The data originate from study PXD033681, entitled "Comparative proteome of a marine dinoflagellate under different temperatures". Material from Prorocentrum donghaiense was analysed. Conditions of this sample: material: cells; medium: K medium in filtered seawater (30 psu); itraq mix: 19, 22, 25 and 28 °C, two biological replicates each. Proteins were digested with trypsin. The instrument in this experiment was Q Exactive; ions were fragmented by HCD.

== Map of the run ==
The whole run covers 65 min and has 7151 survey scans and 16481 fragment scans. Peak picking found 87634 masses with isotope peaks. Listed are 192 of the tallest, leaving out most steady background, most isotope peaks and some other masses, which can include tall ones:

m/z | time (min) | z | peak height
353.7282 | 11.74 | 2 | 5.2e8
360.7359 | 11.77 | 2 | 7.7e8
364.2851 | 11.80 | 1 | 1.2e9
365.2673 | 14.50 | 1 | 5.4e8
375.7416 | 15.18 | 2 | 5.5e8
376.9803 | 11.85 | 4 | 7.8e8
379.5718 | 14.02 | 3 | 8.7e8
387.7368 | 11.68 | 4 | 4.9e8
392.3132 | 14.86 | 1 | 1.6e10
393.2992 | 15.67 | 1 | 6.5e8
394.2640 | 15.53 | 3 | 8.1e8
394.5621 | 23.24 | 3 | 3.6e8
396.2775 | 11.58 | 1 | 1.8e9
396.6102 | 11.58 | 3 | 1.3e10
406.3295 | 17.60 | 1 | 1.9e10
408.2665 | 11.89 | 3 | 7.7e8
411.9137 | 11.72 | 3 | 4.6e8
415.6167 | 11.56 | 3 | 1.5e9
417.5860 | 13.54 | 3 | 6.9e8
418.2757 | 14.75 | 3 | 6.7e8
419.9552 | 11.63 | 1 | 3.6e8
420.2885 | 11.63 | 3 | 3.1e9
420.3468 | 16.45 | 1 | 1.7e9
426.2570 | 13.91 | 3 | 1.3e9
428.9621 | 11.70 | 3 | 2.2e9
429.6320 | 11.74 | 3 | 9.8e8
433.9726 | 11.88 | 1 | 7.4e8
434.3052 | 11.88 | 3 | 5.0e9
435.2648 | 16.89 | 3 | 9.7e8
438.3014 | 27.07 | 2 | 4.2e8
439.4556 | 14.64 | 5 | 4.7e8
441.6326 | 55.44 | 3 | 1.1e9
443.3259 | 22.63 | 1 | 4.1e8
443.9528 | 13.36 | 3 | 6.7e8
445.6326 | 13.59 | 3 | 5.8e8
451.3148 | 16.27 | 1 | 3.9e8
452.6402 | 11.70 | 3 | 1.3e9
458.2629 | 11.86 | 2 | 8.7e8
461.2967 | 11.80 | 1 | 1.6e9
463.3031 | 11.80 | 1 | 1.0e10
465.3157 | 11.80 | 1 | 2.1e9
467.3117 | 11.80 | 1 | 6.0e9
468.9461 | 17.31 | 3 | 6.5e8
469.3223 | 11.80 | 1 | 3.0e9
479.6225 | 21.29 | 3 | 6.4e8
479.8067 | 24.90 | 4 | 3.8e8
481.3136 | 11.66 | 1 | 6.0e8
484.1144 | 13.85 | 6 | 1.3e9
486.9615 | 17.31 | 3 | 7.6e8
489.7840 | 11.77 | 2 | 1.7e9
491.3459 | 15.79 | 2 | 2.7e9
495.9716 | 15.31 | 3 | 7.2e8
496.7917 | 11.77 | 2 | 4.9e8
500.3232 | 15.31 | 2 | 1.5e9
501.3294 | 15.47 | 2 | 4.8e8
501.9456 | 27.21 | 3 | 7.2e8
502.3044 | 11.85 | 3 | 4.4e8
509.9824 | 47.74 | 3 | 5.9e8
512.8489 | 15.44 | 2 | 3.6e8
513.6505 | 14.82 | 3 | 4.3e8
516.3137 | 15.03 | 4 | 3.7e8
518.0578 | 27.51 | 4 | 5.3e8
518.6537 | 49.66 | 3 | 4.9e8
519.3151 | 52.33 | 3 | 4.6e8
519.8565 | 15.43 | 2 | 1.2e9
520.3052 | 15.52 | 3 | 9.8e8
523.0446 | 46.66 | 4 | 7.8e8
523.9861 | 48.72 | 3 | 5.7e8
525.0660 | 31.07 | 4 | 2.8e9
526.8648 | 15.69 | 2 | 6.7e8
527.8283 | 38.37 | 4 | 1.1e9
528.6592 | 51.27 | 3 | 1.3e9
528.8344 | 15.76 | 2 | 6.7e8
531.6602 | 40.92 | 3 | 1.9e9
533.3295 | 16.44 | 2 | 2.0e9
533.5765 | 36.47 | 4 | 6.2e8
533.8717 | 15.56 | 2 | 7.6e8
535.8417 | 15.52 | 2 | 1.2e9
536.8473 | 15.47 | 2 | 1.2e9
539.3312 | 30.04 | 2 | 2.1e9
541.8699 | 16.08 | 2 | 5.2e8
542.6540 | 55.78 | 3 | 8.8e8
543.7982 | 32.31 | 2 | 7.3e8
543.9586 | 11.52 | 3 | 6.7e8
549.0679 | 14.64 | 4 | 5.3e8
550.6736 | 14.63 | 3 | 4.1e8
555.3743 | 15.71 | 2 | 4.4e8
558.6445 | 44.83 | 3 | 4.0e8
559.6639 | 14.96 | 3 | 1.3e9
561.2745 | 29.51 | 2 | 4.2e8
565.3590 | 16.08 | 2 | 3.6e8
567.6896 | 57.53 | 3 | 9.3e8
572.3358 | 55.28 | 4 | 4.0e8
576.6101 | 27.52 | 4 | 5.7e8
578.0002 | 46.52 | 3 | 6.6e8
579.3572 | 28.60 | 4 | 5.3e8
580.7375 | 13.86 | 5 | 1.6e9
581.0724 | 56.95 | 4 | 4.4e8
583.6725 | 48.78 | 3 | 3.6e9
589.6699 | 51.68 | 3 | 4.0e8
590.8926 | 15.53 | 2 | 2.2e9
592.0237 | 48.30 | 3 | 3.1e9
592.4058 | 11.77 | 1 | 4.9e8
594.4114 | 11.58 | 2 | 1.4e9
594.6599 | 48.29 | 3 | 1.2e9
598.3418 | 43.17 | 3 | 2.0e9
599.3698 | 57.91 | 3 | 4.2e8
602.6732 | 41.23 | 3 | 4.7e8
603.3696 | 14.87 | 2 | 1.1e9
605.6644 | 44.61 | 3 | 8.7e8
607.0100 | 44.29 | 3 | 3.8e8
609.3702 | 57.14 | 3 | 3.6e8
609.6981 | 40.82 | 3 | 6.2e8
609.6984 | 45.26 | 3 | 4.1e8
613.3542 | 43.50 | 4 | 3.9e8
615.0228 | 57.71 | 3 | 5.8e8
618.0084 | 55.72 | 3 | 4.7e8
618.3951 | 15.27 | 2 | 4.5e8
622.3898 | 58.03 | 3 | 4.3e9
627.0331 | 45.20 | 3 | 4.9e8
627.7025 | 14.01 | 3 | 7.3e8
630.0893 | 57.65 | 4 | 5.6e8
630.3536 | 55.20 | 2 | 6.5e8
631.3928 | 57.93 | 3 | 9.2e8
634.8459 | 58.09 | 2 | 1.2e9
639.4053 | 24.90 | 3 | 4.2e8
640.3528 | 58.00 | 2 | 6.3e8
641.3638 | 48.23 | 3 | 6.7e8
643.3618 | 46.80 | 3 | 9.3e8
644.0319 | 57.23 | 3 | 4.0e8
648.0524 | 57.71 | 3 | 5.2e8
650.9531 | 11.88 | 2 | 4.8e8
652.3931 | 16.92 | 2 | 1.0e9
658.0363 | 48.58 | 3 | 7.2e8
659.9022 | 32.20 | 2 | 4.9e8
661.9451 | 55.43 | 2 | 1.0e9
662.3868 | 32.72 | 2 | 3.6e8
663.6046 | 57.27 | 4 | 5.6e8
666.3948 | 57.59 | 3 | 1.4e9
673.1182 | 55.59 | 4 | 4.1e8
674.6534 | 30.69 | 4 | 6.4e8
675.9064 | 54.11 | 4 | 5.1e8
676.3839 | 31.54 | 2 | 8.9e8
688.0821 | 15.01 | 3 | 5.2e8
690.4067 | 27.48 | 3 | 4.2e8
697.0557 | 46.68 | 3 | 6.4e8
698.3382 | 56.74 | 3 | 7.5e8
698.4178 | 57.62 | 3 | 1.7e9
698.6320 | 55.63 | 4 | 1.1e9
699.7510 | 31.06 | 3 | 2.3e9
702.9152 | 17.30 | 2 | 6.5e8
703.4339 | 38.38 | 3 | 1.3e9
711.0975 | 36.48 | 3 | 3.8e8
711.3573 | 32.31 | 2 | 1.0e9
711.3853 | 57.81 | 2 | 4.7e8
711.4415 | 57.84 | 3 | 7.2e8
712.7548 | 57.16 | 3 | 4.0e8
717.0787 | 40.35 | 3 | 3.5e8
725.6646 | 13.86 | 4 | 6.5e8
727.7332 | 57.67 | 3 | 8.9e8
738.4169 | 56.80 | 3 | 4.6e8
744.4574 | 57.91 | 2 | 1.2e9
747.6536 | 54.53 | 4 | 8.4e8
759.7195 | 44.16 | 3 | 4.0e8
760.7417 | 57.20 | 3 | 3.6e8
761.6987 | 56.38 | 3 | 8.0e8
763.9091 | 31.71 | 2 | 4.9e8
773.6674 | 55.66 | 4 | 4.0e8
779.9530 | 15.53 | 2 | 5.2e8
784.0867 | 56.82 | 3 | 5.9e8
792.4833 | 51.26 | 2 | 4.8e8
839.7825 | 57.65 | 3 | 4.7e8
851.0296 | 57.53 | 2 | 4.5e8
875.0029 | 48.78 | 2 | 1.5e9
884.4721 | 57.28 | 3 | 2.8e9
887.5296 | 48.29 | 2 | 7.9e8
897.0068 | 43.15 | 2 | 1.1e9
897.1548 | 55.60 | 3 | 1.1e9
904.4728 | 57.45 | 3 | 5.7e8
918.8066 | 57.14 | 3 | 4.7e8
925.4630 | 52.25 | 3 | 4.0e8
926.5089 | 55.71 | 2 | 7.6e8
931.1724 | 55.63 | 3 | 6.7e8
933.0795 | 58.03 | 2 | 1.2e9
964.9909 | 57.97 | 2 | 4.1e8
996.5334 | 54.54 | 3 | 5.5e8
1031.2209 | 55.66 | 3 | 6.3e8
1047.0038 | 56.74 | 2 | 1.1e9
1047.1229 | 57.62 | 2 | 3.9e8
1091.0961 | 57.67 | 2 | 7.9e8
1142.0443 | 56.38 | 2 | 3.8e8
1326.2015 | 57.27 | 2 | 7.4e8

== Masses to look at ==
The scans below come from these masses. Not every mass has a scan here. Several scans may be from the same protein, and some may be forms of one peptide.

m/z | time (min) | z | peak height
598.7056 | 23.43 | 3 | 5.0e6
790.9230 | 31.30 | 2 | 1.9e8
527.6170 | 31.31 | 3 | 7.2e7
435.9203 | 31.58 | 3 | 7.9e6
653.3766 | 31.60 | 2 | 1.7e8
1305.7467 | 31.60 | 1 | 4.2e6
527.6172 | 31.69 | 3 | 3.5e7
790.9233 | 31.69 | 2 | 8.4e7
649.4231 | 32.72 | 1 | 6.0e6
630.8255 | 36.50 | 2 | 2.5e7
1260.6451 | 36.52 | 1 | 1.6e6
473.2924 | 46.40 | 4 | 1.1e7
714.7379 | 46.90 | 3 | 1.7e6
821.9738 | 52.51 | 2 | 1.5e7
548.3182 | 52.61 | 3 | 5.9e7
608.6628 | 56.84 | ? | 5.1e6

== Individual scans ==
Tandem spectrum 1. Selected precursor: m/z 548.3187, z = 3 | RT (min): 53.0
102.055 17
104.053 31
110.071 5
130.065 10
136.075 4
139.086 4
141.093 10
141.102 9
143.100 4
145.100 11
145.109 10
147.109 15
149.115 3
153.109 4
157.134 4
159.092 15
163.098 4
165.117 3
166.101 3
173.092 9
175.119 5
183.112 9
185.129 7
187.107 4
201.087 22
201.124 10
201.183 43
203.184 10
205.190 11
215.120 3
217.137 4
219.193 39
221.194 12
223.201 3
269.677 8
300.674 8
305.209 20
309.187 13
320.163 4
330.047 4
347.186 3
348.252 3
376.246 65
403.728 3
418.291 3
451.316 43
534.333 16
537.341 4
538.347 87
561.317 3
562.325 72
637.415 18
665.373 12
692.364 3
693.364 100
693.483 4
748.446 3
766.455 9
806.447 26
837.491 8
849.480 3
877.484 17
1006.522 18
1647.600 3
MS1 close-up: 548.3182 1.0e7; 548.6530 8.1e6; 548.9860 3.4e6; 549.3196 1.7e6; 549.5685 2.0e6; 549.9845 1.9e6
Annotated peaks:
y1: 451.316
y2: 538.347
y2++: 269.677
y3: 637.415
y4: 766.455
y5: 837.491
b1: 376.246
b2: 562.325
b3: 693.364
b4: 806.447
b5: 877.484
b6: 1006.522
y4-H2O: 748.446
a1: 348.252
a2: 534.333
a3: 665.373
LA-CO internal: 157.134
AE-CO internal: 173.092
LA internal: 185.129
VS internal: 187.107
AE internal: 201.087
immonium E: 102.055
immonium M: 104.053
immonium W: 159.092
intact tag: 305.209
Sequence: [+304.2054]-AWMLAEVSK[+304.2054]
Confidence: 0.99
From: EF-hand domain-containing protein (PCOR1329_LOCUS46588, A0ABN9UB35, Prorocentrum cordatum)

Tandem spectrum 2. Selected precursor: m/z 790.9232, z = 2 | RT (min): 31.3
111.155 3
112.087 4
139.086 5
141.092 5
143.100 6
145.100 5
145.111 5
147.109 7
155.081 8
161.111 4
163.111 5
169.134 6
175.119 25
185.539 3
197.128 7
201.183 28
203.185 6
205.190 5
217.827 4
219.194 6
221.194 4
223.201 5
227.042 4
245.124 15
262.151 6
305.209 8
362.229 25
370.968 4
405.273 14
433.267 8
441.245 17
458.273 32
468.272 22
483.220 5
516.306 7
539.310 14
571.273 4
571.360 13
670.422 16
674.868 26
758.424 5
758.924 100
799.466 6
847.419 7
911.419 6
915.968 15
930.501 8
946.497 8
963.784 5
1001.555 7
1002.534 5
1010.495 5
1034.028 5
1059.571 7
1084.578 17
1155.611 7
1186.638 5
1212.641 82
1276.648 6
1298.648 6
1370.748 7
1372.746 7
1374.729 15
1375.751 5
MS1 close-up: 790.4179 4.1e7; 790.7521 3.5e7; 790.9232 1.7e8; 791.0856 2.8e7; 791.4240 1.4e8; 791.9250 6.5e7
Annotated peaks:
y1: 175.119
y2: 262.151
y4: 458.273
y5: 571.360
y6: 670.422
y7: 799.466
y8: 930.501
y9: 1001.555
b1: 362.229
b2: 433.267
b6: 911.419
b7: 1010.495
y2-NH3: 245.124
y4-NH3: 441.245
y10-CH4SO: 1084.578
y11-CH4SO: 1155.611
b3-CH4SO: 516.306
b7-CH4SO: 946.497
a2: 405.273
prec-CH4SO++: 758.924
immonium R-NH3: 112.087
Sequence: [+304.2054]-GAM[+15.9949]AMEVIPVSR
Confidence: 0.90
Alternative assignments: [+304.2054]-GAMAM[+15.9949]EVIPVSR, 0.05
Localization is not certain.
From: Peptidylprolyl isomerase (PCOR1329_LOCUS55891, A0ABN9V9Q5, Prorocentrum cordatum)

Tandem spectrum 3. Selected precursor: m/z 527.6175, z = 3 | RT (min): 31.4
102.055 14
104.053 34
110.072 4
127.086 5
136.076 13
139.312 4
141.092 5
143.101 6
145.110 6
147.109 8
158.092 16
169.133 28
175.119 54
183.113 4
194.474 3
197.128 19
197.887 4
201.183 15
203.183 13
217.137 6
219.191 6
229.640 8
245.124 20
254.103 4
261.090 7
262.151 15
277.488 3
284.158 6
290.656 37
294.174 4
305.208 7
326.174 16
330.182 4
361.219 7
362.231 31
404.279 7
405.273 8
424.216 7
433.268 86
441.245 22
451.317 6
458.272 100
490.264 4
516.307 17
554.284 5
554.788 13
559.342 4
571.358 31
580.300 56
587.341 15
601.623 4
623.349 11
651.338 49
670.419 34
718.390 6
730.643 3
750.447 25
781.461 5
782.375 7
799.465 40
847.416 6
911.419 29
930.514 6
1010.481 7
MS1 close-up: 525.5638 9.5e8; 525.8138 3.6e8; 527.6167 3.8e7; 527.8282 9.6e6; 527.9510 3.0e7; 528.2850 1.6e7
The same neutral mass as scan 2, at another charge and at about the same time. Recurring here: that scan's b7, y1, y2, y4, y5, y6, y7 and y8.
Annotated peaks:
y1: 175.119
y2: 262.151
y3: 361.219
y4: 458.272
y4++: 229.640
y5: 571.358
y6: 670.419
y7: 799.465
y8: 930.514
b1: 362.231
b2: 433.268
b3: 580.300
b4: 651.338
b5: 782.375
b6: 911.419
b7: 1010.481
y1-NH3: 158.092
y2-NH3: 245.124
y4-NH3: 441.245
y7-H2O: 781.461
b3-CH4SO: 516.307
b4-CH4SO: 587.341
a2: 405.273
a4: 623.349
PV-CO internal: 169.133
PV internal: 197.128
ME internal: 261.090
PVS internal: 284.158
immonium E: 102.055
immonium M: 104.053
Sequence: [+304.2054]-GAM[+15.9949]AMEVIPVSR
Confidence: 0.99
From: Peptidylprolyl isomerase (PCOR1329_LOCUS55891, A0ABN9V9Q5, Prorocentrum cordatum)

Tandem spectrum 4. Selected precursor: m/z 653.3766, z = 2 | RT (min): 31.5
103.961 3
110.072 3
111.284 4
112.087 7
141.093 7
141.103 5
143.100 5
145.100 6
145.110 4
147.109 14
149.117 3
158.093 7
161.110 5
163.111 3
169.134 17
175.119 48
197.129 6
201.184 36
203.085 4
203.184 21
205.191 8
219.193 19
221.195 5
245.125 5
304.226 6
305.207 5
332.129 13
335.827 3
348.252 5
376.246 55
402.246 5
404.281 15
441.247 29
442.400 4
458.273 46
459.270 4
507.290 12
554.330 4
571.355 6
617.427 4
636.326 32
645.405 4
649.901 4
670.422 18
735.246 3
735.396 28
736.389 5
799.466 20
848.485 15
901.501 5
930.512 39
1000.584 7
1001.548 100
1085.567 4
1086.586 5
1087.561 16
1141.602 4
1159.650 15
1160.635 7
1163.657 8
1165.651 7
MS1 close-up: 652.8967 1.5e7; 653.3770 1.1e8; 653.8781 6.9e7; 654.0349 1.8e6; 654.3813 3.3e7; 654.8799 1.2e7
Compared with scan 3, this peptide measures about 275.09 Da lighter. Recurring here: that scan's y1, y4, y5, y6, y7 and y8. Moved by the same mass: scan 3's b4 to 376.246 (b1 here), b5 to 507.290 (b2 here), b6 to 636.326 (b3 here), b7 to 735.396 (b4 here).
Annotated peaks:
y1: 175.119
y4: 458.273
y5: 571.355
y6: 670.422
y7: 799.466
y8: 930.512
b1: 376.246
b2: 507.290
b3: 636.326
b4: 735.396
b5: 848.485
y1-NH3: 158.093
y2-NH3: 245.125
y4-NH3: 441.247
y5-NH3: 554.330
a1: 348.252
PV-CO internal: 169.134
PV internal: 197.129
immonium R-NH3: 112.087
Sequence: [+304.2054]-AMEVIPVSR
Confidence: 0.99
From: Peptidylprolyl isomerase (PCOR1329_LOCUS55891, A0ABN9V9Q5, Prorocentrum cordatum)

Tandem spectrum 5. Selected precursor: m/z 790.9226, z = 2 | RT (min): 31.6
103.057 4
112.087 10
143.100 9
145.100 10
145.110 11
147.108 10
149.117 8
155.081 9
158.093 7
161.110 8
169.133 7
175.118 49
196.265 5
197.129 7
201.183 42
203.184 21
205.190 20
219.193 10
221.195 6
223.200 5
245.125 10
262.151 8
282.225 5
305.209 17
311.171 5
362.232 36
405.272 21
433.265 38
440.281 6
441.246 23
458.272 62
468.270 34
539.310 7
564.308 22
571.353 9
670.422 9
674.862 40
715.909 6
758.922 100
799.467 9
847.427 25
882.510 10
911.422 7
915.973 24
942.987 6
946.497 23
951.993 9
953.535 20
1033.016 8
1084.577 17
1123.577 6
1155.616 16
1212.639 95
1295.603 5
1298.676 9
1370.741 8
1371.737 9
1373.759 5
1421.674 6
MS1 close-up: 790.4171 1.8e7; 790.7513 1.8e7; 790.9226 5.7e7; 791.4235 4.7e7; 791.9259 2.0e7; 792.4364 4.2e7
The same neutral mass as scan 3, at another charge and at about the same time. A modification may sit on another residue here, which would move the fragments between the two sites. The peaks in common include that scan's b2, b6, y1, y2, y4, y5, y6 and y7.
Annotated peaks:
y1: 175.118
y2: 262.151
y4: 458.272
y5: 571.353
y6: 670.422
y7: 799.467
y8: 946.497
b1: 362.232
b2: 433.265
b3: 564.308
b6: 911.422
b8: 1123.577
y1-NH3: 158.093
y2-NH3: 245.125
y4-NH3: 441.246
y9-CH4SO: 953.535
y10-CH4SO: 1084.577
y11-CH4SO: 1155.616
b6-CH4SO: 847.427
a2: 405.272
prec-CH4SO++: 758.922
immonium R-NH3: 112.087
intact tag: 305.209
Sequence: [+304.2054]-GAMAM[+15.9949]EVIPVSR
Confidence: 0.99
From: Peptidylprolyl isomerase (PCOR1329_LOCUS55891, A0ABN9V9Q5, Prorocentrum cordatum)

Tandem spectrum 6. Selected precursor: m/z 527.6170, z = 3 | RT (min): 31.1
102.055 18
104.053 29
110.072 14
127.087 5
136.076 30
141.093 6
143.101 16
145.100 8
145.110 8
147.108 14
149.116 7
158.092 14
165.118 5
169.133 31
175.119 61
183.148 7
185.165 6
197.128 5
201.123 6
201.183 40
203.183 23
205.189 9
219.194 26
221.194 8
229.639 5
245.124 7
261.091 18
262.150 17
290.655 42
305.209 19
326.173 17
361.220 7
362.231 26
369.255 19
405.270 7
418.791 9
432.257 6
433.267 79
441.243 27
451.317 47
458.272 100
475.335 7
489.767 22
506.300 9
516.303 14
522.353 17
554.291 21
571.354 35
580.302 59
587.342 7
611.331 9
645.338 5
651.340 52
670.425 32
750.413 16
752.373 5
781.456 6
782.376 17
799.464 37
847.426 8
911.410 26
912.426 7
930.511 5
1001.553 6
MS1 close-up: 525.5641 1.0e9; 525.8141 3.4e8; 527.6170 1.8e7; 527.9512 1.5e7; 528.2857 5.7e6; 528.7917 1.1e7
The same neutral mass as scan 5, at another charge and at about the same time. A modification may sit on another residue here, which would move the fragments between the two sites. Recurring here: scan 5's b2, b6, y1, y2, y4, y5, y6 and y7.
Annotated peaks:
y1: 175.119
y2: 262.150
y3: 361.220
y4: 458.272
y4++: 229.639
y5: 571.354
y6: 670.425
y7: 799.464
y8: 930.511
y9: 1001.553
b1: 362.231
b2: 433.267
b3: 580.302
b4: 651.340
b5: 782.376
b6: 911.410
y1-NH3: 158.092
y2-NH3: 245.124
y4-NH3: 441.243
y7-H2O: 781.456
b3-CH4SO: 516.303
b4-CH4SO: 587.342
b6-CH4SO: 847.426
a2: 405.270
PV-CO internal: 169.133
PV internal: 197.128
ME internal: 261.091
immonium E: 102.055
immonium M: 104.053
intact tag: 305.209
Sequence: [+304.2054]-GAM[+15.9949]AMEVIPVSR
Confidence: 0.99
From: Peptidylprolyl isomerase (PCOR1329_LOCUS55891, A0ABN9V9Q5, Prorocentrum cordatum)

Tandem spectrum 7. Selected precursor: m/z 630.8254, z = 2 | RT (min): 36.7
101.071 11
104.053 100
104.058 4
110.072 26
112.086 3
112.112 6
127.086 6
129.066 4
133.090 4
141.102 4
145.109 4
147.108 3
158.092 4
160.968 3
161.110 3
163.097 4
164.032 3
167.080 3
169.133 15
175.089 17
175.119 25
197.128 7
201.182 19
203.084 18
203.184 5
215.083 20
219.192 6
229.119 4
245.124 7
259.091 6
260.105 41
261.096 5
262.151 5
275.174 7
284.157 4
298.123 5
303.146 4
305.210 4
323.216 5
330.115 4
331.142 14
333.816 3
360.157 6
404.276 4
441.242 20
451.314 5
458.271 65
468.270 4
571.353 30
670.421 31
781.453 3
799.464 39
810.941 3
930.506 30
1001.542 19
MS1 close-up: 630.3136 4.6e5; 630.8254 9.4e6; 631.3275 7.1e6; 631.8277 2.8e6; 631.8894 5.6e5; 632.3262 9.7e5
Relative to scan 4, this peptide measures about 45.10 Da lighter. The peaks in common include scan 4's y1, y4, y5, y6, y7 and y8. Shifted by that mass: scan 4's b1 to 331.142 (b4 here).
Annotated peaks:
y1: 175.119
y2: 262.151
y4: 458.271
y5: 571.353
y6: 670.421
y7: 799.464
y8: 930.506
y9: 1001.542
b2: 129.066
b3: 260.105
b4: 331.142
y1-NH3: 158.092
y2-NH3: 245.124
y4-NH3: 441.242
y7-H2O: 781.453
a2: 101.071
a4: 303.146
PV-CO internal: 169.133
AM-CO internal: 175.089
PV internal: 197.128
AM internal: 203.084
EV internal: 229.119
PVS internal: 284.157
MEV internal: 360.157
immonium M: 104.053
immonium R-NH3: 112.086
Sequence: GAMAMEVIPVSR
Confidence: 0.99
From: Peptidylprolyl isomerase (PCOR1329_LOCUS55891, A0ABN9V9Q5, Prorocentrum cordatum)

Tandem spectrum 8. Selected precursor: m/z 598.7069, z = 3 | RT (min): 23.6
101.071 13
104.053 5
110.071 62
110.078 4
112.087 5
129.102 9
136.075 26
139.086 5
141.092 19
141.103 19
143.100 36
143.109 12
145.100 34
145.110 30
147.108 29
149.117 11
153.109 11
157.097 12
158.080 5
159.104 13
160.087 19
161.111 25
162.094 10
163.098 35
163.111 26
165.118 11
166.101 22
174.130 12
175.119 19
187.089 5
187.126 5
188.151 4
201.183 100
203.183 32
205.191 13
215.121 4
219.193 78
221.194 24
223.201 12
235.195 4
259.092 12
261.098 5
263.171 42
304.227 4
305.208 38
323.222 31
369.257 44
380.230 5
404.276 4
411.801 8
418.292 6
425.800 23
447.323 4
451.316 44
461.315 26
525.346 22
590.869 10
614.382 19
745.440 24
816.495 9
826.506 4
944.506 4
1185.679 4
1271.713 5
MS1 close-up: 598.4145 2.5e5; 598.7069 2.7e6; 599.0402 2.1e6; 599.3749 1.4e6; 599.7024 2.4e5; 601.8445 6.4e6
Annotated peaks:
y1: 451.316
y2: 614.382
y5: 944.506
b1++: 369.257
b2++: 425.800
b3++: 461.315
b4++: 525.346
b5++: 590.869
immonium Q: 101.071
immonium M: 104.053
immonium Y: 136.075
intact tag: 305.208
Sequence: [+304.2054]-K[+304.2054]LAQMYK[+304.2054]
Confidence: 0.99
From: 40S ribosomal protein S24 (PCOR1329_LOCUS54026, A0ABN9V2P3, Prorocentrum cordatum)

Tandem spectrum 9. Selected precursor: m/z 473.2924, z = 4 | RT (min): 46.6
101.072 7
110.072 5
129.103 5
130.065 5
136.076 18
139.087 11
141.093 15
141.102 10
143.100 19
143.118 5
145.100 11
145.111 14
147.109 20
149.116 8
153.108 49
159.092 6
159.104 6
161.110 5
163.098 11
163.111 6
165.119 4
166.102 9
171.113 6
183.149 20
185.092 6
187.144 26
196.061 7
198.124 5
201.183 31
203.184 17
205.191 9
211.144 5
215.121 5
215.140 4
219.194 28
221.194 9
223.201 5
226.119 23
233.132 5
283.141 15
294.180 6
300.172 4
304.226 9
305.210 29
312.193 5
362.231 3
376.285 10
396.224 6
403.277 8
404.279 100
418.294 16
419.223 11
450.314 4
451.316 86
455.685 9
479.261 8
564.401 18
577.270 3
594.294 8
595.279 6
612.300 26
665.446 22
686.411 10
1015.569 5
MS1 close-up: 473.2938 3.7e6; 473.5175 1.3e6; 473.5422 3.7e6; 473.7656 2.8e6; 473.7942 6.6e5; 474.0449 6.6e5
Annotated peaks: none made
Sequence: unidentified

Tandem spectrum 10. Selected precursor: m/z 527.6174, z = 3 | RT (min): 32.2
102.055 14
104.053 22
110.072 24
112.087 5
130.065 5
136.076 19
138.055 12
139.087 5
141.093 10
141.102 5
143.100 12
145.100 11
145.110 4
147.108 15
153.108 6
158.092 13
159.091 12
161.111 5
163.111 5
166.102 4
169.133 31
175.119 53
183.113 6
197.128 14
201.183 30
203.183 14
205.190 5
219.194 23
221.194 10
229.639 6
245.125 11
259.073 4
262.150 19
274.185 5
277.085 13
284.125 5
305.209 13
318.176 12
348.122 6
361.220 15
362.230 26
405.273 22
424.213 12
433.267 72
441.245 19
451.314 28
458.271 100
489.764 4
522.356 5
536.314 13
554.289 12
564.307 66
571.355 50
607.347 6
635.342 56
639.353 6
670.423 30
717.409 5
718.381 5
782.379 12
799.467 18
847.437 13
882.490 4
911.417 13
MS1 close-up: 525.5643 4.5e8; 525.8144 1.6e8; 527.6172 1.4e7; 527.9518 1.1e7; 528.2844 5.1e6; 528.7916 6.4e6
The same neutral mass as scan 5, at another charge. Recurring here: that scan's b3, b6, y1, y2, y4, y5, y6 and y7.
Annotated peaks:
y1: 175.119
y2: 262.150
y3: 361.220
y4: 458.271
y4++: 229.639
y5: 571.355
y6: 670.423
y7: 799.467
b1: 362.230
b2: 433.267
b3: 564.307
b4: 635.342
b5: 782.379
b6: 911.417
y1-NH3: 158.092
y2-NH3: 245.125
y4-NH3: 441.245
b5-CH4SO: 718.381
a2: 405.273
a3: 536.314
PV-CO internal: 169.133
PV internal: 197.128
M[+15.9949]E-H2O internal: 259.073
M[+15.9949]E internal: 277.085
AM[+15.9949]E internal: 348.122
immonium E: 102.055
immonium M: 104.053
immonium R-NH3: 112.087
intact tag: 305.209
Sequence: [+304.2054]-GAMAM[+15.9949]EVIPVSR
Confidence: 0.99
From: Peptidylprolyl isomerase (PCOR1329_LOCUS55891, A0ABN9V9Q5, Prorocentrum cordatum)

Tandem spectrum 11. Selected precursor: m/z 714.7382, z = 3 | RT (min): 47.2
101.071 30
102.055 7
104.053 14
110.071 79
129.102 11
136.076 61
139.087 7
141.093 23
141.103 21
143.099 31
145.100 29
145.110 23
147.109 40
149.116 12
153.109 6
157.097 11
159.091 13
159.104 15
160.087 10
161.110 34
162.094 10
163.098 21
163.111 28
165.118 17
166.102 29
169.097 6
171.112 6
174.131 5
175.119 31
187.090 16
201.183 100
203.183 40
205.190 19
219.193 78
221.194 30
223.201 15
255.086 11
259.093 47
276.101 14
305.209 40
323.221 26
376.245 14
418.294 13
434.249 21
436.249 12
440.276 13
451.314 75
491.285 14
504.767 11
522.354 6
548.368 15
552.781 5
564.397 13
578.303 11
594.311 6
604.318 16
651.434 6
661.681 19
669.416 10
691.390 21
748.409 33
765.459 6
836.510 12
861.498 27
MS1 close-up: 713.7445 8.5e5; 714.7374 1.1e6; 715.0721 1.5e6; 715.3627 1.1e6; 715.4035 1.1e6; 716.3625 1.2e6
Annotated peaks:
y1: 451.314
y2: 564.397
y3: 651.434
y4: 765.459
y5: 836.510
b1: 434.249
b3: 578.303
b4: 691.390
b5: 748.409
b6: 861.498
immonium Q: 101.071
immonium E: 102.055
immonium M: 104.053
intact tag: 305.209
Sequence: [+304.2054]-ESGLGLM[+15.9949]QAVANSLK[+304.2054]
Confidence: 0.99
From: Thioredoxin domain-containing protein (PCOR1329_LOCUS47370, A0ABN9UCN9, Prorocentrum cordatum)

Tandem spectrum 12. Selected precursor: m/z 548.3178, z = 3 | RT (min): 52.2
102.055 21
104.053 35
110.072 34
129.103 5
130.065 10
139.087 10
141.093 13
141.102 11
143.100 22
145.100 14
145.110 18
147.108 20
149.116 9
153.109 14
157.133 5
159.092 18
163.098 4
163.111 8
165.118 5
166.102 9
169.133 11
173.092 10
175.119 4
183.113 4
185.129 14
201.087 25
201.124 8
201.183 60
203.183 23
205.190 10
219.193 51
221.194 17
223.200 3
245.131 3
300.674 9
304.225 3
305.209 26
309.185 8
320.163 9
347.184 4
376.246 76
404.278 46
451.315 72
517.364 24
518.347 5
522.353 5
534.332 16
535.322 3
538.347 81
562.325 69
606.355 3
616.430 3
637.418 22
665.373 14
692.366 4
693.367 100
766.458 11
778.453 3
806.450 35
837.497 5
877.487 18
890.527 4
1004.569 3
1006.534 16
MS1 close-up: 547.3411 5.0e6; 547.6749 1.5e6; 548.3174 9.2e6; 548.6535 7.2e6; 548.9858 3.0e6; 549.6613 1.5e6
Same precursor as scan 1. The peaks in common include that scan's b4, b5, b6, y1, y2, y3, y4 and y5.
Annotated peaks:
y1: 451.315
y2: 538.347
y3: 637.418
y4: 766.458
y5: 837.497
b1: 376.246
b2: 562.325
b3: 693.367
b4: 806.450
b5: 877.487
b6: 1006.534
a2: 534.332
a3: 665.373
a4: 778.453
LA-CO internal: 157.133
AE-CO internal: 173.092
LA internal: 185.129
AE internal: 201.087
ML internal: 245.131
immonium E: 102.055
immonium M: 104.053
immonium W: 159.092
intact tag: 305.209
Sequence: [+304.2054]-AWMLAEVSK[+304.2054]
Confidence: 0.99
From: EF-hand domain-containing protein (PCOR1329_LOCUS46588, A0ABN9UB35, Prorocentrum cordatum)

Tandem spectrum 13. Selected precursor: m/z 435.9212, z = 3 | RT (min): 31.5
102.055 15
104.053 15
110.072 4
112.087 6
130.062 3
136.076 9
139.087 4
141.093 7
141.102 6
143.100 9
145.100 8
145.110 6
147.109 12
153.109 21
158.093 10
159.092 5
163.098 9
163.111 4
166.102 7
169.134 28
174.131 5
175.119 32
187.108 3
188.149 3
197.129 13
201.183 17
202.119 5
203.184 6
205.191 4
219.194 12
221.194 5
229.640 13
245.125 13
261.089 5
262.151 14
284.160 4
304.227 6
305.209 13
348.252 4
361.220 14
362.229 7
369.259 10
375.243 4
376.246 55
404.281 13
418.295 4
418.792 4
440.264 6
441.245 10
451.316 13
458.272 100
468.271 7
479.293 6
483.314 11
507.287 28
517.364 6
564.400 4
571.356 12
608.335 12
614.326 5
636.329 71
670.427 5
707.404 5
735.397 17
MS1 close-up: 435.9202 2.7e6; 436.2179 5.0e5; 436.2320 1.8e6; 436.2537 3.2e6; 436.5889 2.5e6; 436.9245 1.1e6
The same neutral mass as scan 4, in a different charge state and at about the same time. Shared peaks include scan 4's b1, b2, b3, b4, y1, y4, y5 and y6.
Annotated peaks:
y1: 175.119
y2: 262.151
y3: 361.220
y4: 458.272
y4++: 229.640
y5: 571.356
y6: 670.427
b1: 376.246
b2: 507.287
b3: 636.329
b4: 735.397
y1-NH3: 158.093
y2-NH3: 245.125
y4-H2O: 440.264
y4-NH3: 441.245
a1: 348.252
a2: 479.293
a3: 608.335
a4: 707.404
PV-CO internal: 169.134
VS internal: 187.108
PV internal: 197.129
ME internal: 261.089
PVS internal: 284.160
immonium E: 102.055
immonium M: 104.053
immonium R-NH3: 112.087
Sequence: [+304.2054]-AMEVIPVSR
Confidence: 0.99
From: Peptidylprolyl isomerase (PCOR1329_LOCUS55891, A0ABN9V9Q5, Prorocentrum cordatum)

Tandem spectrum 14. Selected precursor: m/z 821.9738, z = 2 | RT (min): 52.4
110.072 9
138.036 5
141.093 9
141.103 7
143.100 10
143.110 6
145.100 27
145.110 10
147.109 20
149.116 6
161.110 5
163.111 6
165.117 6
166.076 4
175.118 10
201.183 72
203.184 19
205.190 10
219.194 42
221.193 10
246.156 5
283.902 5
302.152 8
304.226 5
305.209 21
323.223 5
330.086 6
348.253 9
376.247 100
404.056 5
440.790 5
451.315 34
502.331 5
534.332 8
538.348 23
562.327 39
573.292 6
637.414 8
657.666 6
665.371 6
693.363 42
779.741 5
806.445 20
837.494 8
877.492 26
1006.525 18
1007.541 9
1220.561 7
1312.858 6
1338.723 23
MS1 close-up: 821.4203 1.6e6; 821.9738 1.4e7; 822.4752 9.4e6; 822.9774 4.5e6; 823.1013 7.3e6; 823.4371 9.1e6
The same neutral mass as scan 1, in a different charge state. Shared peaks include that scan's b3, b4, b5, b6, y1, y2, y3 and y5.
Annotated peaks:
y1: 451.315
y2: 538.348
y3: 637.414
y5: 837.494
b1: 376.247
b2: 562.327
b3: 693.363
b4: 806.445
b5: 877.492
b6: 1006.525
a1: 348.253
a2: 534.332
a3: 665.371
intact tag: 305.209
Sequence: [+304.2054]-AWMLAEVSK[+304.2054]
Confidence: 0.99
From: EF-hand domain-containing protein (PCOR1329_LOCUS46588, A0ABN9UB35, Prorocentrum cordatum)

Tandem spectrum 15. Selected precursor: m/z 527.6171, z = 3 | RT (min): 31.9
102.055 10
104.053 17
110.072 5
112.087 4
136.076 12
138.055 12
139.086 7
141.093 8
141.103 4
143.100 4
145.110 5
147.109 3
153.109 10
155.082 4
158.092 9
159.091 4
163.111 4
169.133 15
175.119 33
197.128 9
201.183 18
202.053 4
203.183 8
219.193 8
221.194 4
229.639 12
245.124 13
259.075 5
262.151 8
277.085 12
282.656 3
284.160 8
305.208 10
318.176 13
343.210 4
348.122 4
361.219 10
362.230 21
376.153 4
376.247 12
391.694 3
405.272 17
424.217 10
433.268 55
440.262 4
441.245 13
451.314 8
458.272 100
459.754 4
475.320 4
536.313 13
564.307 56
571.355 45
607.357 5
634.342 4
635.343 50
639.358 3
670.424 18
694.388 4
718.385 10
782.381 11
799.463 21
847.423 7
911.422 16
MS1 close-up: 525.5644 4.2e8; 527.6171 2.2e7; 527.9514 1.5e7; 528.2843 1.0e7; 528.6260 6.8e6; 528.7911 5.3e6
The same precursor as scan 6. A modification may sit on another residue here, which would move the fragments between the two sites. The peaks in common include scan 6's y1, y2, y3, y4, y4++, y5, y6 and y7.
Annotated peaks:
y1: 175.119
y2: 262.151
y3: 361.219
y4: 458.272
y4++: 229.639
y5: 571.355
y6: 670.424
y7: 799.463
b1: 362.230
b2: 433.268
b3: 564.307
b4: 635.343
b5: 782.381
b6: 911.422
y1-NH3: 158.092
y2-NH3: 245.124
y3-H2O: 343.210
y4-H2O: 440.262
y4-NH3: 441.245
b5-CH4SO: 718.385
b6-CH4SO: 847.423
a2: 405.272
a3: 536.313
PV-CO internal: 169.133
PV internal: 197.128
M[+15.9949]E-H2O internal: 259.075
M[+15.9949]E internal: 277.085
PVS internal: 284.160
AM[+15.9949]E internal: 348.122
M[+15.9949]EV internal: 376.153
immonium E: 102.055
immonium M: 104.053
immonium R-NH3: 112.087
Sequence: [+304.2054]-GAMAM[+15.9949]EVIPVSR
Confidence: 0.99
From: Peptidylprolyl isomerase (PCOR1329_LOCUS55891, A0ABN9V9Q5, Prorocentrum cordatum)

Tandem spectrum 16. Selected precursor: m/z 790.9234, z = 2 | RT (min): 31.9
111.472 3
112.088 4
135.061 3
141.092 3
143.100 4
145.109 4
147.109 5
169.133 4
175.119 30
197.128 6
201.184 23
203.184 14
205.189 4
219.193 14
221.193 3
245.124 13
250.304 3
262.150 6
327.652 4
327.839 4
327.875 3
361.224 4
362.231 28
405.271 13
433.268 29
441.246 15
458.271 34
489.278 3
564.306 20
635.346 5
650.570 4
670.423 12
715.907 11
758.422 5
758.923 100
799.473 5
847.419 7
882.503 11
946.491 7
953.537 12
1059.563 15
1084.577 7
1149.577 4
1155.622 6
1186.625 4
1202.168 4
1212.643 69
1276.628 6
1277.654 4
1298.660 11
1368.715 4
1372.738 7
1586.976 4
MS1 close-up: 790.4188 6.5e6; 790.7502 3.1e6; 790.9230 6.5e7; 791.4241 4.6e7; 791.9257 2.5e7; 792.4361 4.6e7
The same precursor as scan 2. A modification may sit on another residue here, which would move the fragments between the two sites. Recurring here: that scan's b1, b2, y1, y2, y4, y6 and y7.
Annotated peaks:
y1: 175.119
y2: 262.150
y3: 361.224
y4: 458.271
y6: 670.423
y7: 799.473
y8: 946.491
b1: 362.231
b2: 433.268
b3: 564.306
b4: 635.346
y2-NH3: 245.124
y4-NH3: 441.246
y8-CH4SO: 882.503
y9-CH4SO: 953.537
y10-CH4SO: 1084.577
y11-CH4SO: 1155.622
a2: 405.271
prec-CH4SO++: 758.923
immonium R-NH3: 112.088
Sequence: [+304.2054]-GAMAM[+15.9949]EVIPVSR
Confidence: 0.99
From: Peptidylprolyl isomerase (PCOR1329_LOCUS55891, A0ABN9V9Q5, Prorocentrum cordatum)

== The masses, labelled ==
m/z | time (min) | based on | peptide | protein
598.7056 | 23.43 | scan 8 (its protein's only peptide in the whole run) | [+304.2054]-K[+304.2054]LAQMYK[+304.2054] | 40S ribosomal protein S24 (A0ABN9V2P3) (rests on one peptide)
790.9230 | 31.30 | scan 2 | [+304.2054]-GAM[+15.9949]AMEVIPVSR (site uncertain) | Peptidylprolyl isomerase (A0ABN9V9Q5)
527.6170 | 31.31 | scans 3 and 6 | [+304.2054]-GAM[+15.9949]AMEVIPVSR | Peptidylprolyl isomerase (A0ABN9V9Q5)
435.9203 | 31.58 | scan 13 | [+304.2054]-AMEVIPVSR | Peptidylprolyl isomerase (A0ABN9V9Q5)
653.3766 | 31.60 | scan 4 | [+304.2054]-AMEVIPVSR | Peptidylprolyl isomerase (A0ABN9V9Q5)
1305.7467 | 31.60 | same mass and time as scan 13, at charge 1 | [+304.2054]-AMEVIPVSR | Peptidylprolyl isomerase (A0ABN9V9Q5)
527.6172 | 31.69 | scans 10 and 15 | [+304.2054]-GAMAM[+15.9949]EVIPVSR | Peptidylprolyl isomerase (A0ABN9V9Q5)
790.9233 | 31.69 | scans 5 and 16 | [+304.2054]-GAMAM[+15.9949]EVIPVSR | Peptidylprolyl isomerase (A0ABN9V9Q5)
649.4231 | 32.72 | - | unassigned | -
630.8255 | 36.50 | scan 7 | GAMAMEVIPVSR | Peptidylprolyl isomerase (A0ABN9V9Q5)
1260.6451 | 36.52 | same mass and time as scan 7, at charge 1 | GAMAMEVIPVSR | Peptidylprolyl isomerase (A0ABN9V9Q5)
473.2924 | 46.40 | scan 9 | unassigned | -
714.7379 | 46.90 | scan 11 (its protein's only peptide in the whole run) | [+304.2054]-ESGLGLM[+15.9949]QAVANSLK[+304.2054] | Thioredoxin domain-containing protein (A0ABN9UCN9) (rests on one peptide)
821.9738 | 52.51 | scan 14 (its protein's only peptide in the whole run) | [+304.2054]-AWMLAEVSK[+304.2054] | EF-hand domain-containing protein (A0ABN9UB35) (rests on one peptide)
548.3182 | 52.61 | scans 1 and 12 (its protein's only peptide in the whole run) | [+304.2054]-AWMLAEVSK[+304.2054] | EF-hand domain-containing protein (A0ABN9UB35) (rests on one peptide)
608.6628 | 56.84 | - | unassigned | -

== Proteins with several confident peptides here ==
- Scans 2, 3, 4, 5, 6, 7, 10, 13, 15 and 16: 2 peptides of Peptidylprolyl isomerase (PCOR1329_LOCUS55891, A0ABN9V9Q5, Prorocentrum cordatum). These scans cover residues 93-104 of its 202 residues.